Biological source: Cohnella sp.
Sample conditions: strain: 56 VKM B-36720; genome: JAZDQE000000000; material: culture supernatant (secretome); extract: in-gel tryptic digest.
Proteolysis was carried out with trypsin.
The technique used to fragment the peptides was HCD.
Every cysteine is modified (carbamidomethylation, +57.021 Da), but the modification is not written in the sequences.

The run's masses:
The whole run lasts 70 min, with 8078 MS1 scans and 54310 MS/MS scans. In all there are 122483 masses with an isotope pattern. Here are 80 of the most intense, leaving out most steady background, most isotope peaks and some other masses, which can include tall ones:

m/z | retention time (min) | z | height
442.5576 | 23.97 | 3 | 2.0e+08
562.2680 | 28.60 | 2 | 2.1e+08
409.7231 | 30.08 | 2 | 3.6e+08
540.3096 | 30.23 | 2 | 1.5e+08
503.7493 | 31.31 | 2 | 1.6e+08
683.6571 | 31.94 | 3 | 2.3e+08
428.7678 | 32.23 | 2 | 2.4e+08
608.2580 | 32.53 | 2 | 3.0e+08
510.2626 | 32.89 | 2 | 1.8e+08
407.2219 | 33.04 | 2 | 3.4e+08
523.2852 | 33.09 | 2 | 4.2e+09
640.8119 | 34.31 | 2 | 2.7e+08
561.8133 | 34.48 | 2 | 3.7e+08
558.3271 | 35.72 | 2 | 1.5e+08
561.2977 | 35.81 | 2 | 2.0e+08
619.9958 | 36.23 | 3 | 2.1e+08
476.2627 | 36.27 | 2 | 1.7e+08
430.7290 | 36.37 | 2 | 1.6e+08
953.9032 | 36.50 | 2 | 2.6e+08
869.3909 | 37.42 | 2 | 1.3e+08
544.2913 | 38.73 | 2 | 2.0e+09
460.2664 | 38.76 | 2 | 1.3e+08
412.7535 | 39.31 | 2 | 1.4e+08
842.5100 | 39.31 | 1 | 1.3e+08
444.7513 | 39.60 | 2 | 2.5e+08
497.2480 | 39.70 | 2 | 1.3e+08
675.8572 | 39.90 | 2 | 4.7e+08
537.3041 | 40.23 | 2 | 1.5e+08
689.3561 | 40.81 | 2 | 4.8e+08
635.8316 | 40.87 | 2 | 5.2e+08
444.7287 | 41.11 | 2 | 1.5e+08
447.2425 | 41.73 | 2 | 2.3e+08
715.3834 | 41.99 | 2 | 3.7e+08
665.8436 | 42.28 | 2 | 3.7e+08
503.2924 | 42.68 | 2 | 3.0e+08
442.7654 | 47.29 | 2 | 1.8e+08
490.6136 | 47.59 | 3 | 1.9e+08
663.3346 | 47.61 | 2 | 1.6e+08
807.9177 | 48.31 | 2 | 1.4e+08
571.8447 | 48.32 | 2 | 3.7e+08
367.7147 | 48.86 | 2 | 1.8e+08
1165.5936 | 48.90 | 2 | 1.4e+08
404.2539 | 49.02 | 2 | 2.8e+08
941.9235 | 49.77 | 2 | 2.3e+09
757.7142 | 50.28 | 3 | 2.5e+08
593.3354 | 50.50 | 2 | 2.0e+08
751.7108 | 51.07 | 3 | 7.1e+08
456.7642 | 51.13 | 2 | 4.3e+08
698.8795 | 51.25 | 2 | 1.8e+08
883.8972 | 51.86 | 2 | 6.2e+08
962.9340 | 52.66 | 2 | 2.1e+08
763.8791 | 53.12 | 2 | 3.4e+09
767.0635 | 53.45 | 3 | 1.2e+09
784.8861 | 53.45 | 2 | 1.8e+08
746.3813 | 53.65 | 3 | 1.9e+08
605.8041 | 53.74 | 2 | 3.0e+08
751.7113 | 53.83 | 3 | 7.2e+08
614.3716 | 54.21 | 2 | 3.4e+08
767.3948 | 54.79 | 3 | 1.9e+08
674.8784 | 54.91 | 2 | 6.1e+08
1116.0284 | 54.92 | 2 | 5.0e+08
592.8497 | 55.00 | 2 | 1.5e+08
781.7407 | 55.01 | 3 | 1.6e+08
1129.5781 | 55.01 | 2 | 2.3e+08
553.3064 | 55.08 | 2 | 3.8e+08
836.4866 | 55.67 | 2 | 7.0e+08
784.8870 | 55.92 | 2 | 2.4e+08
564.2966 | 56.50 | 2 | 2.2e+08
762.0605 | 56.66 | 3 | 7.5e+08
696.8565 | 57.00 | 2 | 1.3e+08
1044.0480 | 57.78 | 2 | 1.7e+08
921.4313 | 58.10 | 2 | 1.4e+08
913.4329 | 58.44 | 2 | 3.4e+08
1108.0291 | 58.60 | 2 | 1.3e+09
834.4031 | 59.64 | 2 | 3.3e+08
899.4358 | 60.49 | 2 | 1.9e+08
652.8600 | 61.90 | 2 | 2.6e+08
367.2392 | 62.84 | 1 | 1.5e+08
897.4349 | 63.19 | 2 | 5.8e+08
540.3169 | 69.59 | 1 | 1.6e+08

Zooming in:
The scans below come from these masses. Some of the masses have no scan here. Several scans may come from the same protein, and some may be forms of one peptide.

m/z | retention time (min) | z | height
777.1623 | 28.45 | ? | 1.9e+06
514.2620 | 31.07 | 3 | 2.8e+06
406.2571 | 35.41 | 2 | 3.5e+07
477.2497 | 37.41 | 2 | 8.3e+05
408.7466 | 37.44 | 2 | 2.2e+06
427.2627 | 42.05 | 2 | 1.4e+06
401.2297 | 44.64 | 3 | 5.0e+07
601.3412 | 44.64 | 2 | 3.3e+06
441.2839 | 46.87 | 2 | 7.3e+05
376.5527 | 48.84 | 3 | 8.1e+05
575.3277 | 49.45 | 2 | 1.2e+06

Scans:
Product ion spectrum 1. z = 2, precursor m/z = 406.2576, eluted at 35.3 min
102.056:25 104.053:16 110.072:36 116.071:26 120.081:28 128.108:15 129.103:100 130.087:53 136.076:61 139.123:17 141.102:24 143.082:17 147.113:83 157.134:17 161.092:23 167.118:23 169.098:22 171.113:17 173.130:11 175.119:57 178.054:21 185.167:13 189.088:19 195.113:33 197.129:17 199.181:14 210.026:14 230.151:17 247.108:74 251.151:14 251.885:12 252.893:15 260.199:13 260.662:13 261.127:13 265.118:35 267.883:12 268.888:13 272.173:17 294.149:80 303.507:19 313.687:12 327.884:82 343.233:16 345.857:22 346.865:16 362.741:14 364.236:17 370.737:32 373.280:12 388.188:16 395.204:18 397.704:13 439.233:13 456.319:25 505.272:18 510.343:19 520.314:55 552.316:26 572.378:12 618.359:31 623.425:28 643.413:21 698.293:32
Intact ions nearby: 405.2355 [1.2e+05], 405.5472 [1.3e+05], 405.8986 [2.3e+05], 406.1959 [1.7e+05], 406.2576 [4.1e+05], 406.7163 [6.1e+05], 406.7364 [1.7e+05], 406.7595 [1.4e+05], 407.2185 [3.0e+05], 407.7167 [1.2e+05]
First choice: STLHLIK (prob. 99%)
From: Stage VI sporulation protein F (KB449_15585, A0ABT6THT3, Cohnella hashimotonis)
Fragment annotation: 110.072 = imm(H), 129.103 = y1-H2O, 130.087 = y1-NH3, 147.113 = y1, 161.092 = a2, 189.088 = b2, 260.199 = y2, 362.741 = y6++, 373.280 = y3, 439.233 = b4, 510.343 = y4, 552.316 = b5, 623.425 = y5

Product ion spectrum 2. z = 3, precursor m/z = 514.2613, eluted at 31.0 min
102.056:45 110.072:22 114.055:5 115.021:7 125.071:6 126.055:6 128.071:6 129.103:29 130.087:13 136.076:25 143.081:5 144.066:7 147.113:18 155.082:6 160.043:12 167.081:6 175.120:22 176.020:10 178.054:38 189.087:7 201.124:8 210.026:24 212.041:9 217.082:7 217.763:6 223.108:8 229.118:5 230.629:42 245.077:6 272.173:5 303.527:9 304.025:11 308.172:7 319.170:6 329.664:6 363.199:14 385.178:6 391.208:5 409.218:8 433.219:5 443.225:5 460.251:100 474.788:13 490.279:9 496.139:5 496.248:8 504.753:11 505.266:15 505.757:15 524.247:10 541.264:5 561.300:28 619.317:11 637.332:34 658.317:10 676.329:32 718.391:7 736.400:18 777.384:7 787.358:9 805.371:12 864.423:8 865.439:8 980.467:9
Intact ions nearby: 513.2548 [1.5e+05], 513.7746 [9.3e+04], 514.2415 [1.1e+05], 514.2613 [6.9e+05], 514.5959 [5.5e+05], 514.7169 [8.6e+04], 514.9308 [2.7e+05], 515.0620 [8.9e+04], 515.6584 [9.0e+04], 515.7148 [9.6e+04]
First choice: TGALFFDIDWAQR as its M+1 isotope (prob. 30%)
From: Glycerol-3-phosphate dehydrogenase (KB449_13470, A0ABT6TGY3, Cohnella hashimotonis), if the peptide is right
Fragment annotation: 175.120 = y1, 619.317 = b6-H2O, 637.332 = b6, 865.439 = b8, 980.467 = b9

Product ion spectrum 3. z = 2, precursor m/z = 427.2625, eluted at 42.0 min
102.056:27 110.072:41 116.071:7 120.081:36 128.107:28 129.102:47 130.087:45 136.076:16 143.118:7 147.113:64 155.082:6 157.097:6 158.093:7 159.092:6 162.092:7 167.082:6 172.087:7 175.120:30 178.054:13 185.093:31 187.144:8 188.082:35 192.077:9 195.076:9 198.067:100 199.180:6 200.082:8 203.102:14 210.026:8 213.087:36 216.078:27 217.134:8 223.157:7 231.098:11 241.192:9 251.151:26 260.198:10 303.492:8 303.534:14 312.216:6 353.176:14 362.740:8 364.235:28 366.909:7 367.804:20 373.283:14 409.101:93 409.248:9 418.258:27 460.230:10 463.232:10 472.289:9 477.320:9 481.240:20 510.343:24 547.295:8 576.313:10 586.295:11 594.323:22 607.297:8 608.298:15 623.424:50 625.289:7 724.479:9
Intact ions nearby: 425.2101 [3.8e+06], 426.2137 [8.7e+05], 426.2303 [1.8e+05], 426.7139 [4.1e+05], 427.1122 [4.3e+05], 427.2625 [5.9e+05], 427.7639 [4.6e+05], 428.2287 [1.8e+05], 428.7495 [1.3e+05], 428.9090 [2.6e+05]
Relative to scan 1, the neutral mass is about 42.01 Da heavier. Recurring here: that scan's y1, y2, y3, y4, y5 and y6++. Moved by the same mass: scan 1's b2 to 231.098, b4 to 481.240, b5 to 594.323.
First choice: [Acetyl]-STLHLIK (prob. 85%)
From: Stage VI sporulation protein F (KB449_15585, A0ABT6THT3, Cohnella hashimotonis)
Fragment annotation: 102.056 = a1, 110.072 = imm(H), 129.102 = y1-H2O, 130.087 = y1-NH3, 147.113 = y1, 203.102 = a2, 213.087 = b2-H2O, 231.098 = b2, 260.198 = y2, 312.216 = y5++, 362.740 = y6++, 364.235 = internal-LHL, 373.283 = y3, 418.258 = precursor-H2O++, 463.232 = b4-H2O, 477.320 = internal-LHLI, 481.240 = b4, 510.343 = y4, 576.313 = b5-H2O, 594.323 = b5, 623.424 = y5, 724.479 = y6

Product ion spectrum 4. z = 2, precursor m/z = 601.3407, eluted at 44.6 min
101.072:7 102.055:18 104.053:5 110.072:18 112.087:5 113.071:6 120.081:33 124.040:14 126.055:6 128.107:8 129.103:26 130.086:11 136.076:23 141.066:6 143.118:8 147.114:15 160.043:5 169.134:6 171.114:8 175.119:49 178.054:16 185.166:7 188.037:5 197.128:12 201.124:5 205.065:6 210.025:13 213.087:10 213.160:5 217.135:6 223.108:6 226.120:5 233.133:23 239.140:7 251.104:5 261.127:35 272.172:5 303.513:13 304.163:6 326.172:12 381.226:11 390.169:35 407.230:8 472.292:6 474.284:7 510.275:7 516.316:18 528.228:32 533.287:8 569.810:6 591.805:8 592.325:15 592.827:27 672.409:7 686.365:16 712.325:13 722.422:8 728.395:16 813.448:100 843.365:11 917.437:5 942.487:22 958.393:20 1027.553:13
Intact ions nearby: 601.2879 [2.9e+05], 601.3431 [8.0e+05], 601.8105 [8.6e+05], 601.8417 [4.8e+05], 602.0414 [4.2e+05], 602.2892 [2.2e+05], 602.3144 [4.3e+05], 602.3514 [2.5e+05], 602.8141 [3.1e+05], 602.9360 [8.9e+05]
First choice: FGIRPDLVER (prob. 90%)
From: Stage VI sporulation protein F (KB449_15585, A0ABT6THT3, Cohnella hashimotonis)
Fragment annotation: 102.055 = imm(E), 112.087 = imm(R-NH3), 120.081 = imm(F), 175.119 = y1, 304.163 = y2, 326.172 = internal-PDL, 474.284 = b4, 516.316 = y4, 592.827 = precursor-NH3++, 686.365 = b6, 728.395 = y6, 1027.553 = b9

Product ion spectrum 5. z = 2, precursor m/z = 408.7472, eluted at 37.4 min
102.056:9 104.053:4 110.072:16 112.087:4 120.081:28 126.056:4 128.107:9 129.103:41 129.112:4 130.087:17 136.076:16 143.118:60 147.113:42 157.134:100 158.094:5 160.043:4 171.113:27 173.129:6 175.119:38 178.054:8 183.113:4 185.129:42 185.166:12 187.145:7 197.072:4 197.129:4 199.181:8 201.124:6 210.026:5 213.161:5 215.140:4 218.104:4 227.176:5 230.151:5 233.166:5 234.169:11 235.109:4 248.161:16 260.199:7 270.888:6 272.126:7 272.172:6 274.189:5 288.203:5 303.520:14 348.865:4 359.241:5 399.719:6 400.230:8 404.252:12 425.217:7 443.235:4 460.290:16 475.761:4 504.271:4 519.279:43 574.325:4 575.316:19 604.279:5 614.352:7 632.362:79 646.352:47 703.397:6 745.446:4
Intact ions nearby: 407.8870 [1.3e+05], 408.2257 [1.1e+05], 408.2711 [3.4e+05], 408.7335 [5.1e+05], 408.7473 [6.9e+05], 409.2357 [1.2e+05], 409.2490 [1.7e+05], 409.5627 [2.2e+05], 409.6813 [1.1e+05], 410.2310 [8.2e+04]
First choice: ALLDGVTK (prob. 95%)
From: Stage VI sporulation protein F (KB449_15585, A0ABT6THT3, Cohnella hashimotonis)
Fragment annotation: 129.103 = y1-H2O, 130.087 = y1-NH3, 147.113 = y1, 157.134 = a2, 173.129 = internal-VT-CO, 183.113 = internal-VT-H2O, 185.129 = b2, 199.181 = internal-LL-CO, 201.124 = internal-VT, 227.176 = internal-LL, 230.151 = y2-H2O, 248.161 = y2, 272.126 = internal-DGV, 400.230 = precursor-NH3++, 404.252 = y4, 519.279 = y5, 614.352 = y6-H2O, 632.362 = y6, 745.446 = y7

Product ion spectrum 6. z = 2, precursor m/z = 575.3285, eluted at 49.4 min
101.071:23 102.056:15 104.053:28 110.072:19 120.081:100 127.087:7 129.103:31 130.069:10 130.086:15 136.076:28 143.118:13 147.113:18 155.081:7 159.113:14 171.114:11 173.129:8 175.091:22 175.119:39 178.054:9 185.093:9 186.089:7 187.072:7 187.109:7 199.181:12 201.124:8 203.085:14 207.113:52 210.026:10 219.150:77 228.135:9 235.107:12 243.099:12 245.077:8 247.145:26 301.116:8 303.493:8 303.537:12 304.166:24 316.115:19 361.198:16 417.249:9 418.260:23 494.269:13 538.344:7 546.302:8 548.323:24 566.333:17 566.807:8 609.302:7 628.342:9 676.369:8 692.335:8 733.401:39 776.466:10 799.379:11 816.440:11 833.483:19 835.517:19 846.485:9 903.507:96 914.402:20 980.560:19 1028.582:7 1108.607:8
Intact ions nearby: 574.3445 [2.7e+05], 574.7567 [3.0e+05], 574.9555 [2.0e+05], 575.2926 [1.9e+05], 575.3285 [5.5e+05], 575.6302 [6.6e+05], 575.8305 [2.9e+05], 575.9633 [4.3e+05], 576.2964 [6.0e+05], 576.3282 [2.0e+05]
First choice: FVGLGQPIYR (prob. 99%)
From: tRNA (guanine-N(7)-)-methyltransferase (trmB, A0ABT6TLR1, Cohnella hashimotonis)
Fragment annotation: 101.071 = imm(Q), 120.081 = imm(F), 136.076 = imm(Y), 143.118 = internal-GL-CO, 171.114 = internal-GL, 175.119 = y1, 186.089 = internal-GQ, 219.150 = a2, 228.135 = internal-GLG, 247.145 = b2, 304.166 = b3, 417.249 = b4, 548.323 = y4, 566.807 = precursor-NH3++, 676.369 = y5, 733.401 = y6, 846.485 = y7, 903.507 = y8

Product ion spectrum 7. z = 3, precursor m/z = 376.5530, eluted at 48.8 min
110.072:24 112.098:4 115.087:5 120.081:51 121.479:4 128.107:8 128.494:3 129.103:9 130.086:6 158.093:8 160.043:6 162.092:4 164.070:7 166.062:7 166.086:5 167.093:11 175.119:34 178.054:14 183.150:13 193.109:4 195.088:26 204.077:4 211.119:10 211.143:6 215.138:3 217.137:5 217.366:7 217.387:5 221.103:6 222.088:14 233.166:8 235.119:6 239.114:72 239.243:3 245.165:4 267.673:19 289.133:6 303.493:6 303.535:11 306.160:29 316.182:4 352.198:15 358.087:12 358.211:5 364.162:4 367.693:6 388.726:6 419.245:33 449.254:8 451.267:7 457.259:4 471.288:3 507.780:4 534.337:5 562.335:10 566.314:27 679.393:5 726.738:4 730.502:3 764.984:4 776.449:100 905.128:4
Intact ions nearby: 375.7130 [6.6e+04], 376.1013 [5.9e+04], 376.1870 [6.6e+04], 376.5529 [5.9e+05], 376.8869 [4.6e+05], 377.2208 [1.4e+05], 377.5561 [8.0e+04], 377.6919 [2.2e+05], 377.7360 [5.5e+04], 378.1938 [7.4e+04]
First choice: LTHPLFLMR (prob. 99%)
From: tRNA (guanine-N(7)-)-methyltransferase (trmB, A0ABT6TLR1, Cohnella hashimotonis)
Fragment annotation: 110.072 = imm(H), 120.081 = imm(F), 158.093 = y1-NH3, 175.119 = y1, 183.150 = internal-PL-CO, 211.119 = internal-TH-CO, 211.143 = internal-PL, 215.138 = b2, 221.103 = internal-TH-H2O, 235.119 = internal-HP, 239.114 = internal-TH, 289.133 = y2-NH3, 306.160 = y2, 352.198 = b3, 358.211 = internal-PLF, 388.726 = y6++, 419.245 = y3, 449.254 = b4, 457.259 = y7++, 507.780 = y8++, 534.337 = a5, 562.335 = b5, 566.314 = y4, 679.393 = y5, 776.449 = y6

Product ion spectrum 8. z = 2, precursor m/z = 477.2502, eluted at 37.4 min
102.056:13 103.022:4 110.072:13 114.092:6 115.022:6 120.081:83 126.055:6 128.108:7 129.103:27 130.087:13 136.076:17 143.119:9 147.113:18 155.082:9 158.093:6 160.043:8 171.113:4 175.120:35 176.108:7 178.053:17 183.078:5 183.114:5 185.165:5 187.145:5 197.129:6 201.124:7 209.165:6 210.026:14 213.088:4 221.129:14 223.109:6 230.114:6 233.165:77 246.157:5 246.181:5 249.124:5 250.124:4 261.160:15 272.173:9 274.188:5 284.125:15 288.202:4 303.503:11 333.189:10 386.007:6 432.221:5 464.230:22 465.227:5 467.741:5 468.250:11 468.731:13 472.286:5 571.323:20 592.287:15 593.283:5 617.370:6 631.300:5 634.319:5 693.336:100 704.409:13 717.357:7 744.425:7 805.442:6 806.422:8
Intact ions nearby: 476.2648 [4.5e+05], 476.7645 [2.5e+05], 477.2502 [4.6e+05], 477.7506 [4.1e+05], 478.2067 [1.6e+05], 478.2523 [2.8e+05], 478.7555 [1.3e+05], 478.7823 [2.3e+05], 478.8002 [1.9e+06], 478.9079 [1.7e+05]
First choice: FITQMSAR (prob. 99%)
From: tRNA (guanine-N(7)-)-methyltransferase (trmB, A0ABT6TLR1, Cohnella hashimotonis)
Fragment annotation: 120.081 = imm(F), 158.093 = y1-NH3, 175.120 = y1, 230.114 = internal-TQ, 233.165 = a2, 246.157 = y2, 261.160 = b2, 333.189 = y3, 464.230 = y4, 468.731 = precursor-NH3++, 592.287 = y5, 693.336 = y6, 806.422 = y7

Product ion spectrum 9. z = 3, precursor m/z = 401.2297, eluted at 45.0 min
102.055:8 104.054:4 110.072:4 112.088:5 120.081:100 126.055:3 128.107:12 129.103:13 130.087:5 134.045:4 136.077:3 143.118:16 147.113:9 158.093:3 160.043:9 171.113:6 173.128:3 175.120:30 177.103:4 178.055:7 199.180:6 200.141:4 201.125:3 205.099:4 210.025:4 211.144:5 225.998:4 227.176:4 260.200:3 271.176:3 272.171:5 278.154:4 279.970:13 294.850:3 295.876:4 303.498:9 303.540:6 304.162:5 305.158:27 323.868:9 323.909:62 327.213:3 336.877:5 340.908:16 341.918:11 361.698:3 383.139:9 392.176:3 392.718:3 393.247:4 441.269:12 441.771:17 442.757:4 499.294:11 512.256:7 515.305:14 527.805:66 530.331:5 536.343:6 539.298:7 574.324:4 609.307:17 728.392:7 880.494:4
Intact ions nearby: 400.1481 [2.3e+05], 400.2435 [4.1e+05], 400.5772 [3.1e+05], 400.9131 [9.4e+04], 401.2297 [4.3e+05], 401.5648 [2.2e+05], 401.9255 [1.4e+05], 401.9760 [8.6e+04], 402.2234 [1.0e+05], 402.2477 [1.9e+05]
The same neutral mass as scan 4, at another charge and at about the same time. The peaks in common include scan 4's y1, y2 and y6.
First choice: FGIRPDLVER (prob. 99%)
From: Stage VI sporulation protein F (KB449_15585, A0ABT6THT3, Cohnella hashimotonis)
Fragment annotation: 102.055 = imm(E), 112.088 = imm(R-NH3), 120.081 = imm(F), 158.093 = y1-NH3, 175.120 = y1, 177.103 = a2, 205.099 = b2, 304.162 = y2, 327.213 = internal-GIR, 442.757 = y7++, 499.294 = y8++, 527.805 = y9++, 728.392 = y6

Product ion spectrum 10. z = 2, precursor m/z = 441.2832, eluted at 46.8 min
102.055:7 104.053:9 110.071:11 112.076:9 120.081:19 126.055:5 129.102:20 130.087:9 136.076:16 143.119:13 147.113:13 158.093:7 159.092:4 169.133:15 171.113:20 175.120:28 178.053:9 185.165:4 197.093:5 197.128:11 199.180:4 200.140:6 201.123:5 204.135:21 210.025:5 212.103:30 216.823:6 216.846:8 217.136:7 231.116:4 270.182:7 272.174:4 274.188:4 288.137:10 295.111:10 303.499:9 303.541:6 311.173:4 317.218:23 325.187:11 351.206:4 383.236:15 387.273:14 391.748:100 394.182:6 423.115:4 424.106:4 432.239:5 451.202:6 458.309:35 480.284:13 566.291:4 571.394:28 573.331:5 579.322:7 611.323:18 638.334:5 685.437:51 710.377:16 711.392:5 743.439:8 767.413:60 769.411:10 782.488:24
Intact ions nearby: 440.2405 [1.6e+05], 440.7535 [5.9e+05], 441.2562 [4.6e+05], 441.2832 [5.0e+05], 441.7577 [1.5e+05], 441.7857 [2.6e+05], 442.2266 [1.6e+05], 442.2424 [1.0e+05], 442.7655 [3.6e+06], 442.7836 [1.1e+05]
First choice: VPNLALVR (prob. 99%)
From: tRNA (guanine-N(7)-)-methyltransferase (trmB, A0ABT6TLR1, Cohnella hashimotonis)
Fragment annotation: 158.093 = y1-NH3, 169.133 = a2, 175.120 = y1, 197.128 = b2, 274.188 = y2, 311.173 = b3, 325.187 = internal-PNL, 383.236 = y7-NH3++, 387.273 = y3, 391.748 = y7++, 458.309 = y4, 571.394 = y5, 685.437 = y6, 782.488 = y7

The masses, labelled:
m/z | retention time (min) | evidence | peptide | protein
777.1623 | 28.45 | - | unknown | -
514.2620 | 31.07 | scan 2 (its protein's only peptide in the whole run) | TGALFFDIDWAQR as its M+1 isotope (only a guess) | Glycerol-3-phosphate dehydrogenase (A0ABT6TGY3), if the peptide is right (rests on one peptide)
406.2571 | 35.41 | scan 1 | STLHLIK | Stage VI sporulation protein F (A0ABT6THT3)
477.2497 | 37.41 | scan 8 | FITQMSAR | trmB
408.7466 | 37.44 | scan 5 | ALLDGVTK | Stage VI sporulation protein F (A0ABT6THT3)
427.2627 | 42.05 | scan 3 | [Acetyl]-STLHLIK | Stage VI sporulation protein F (A0ABT6THT3)
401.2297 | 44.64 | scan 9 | FGIRPDLVER | Stage VI sporulation protein F (A0ABT6THT3)
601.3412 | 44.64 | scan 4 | FGIRPDLVER | Stage VI sporulation protein F (A0ABT6THT3)
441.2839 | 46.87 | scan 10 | VPNLALVR | trmB
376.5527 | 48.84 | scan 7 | LTHPLFLMR | trmB
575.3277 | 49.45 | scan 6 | FVGLGQPIYR | trmB

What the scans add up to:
- Scans 1, 3, 4, 5 and 9: 3 peptides of Stage VI sporulation protein F (KB449_15585, A0ABT6THT3, Cohnella hashimotonis). These scans cover residues 6-15, 31-38 and 83-89 of its 95 residues.
- Scans 6, 7, 8 and 10: 4 peptides of tRNA (guanine-N(7)-)-methyltransferase (trmB, A0ABT6TLR1, Cohnella hashimotonis). These scans cover residues 51-58, 93-100, 136-144 and 204-213 of its 261 residues.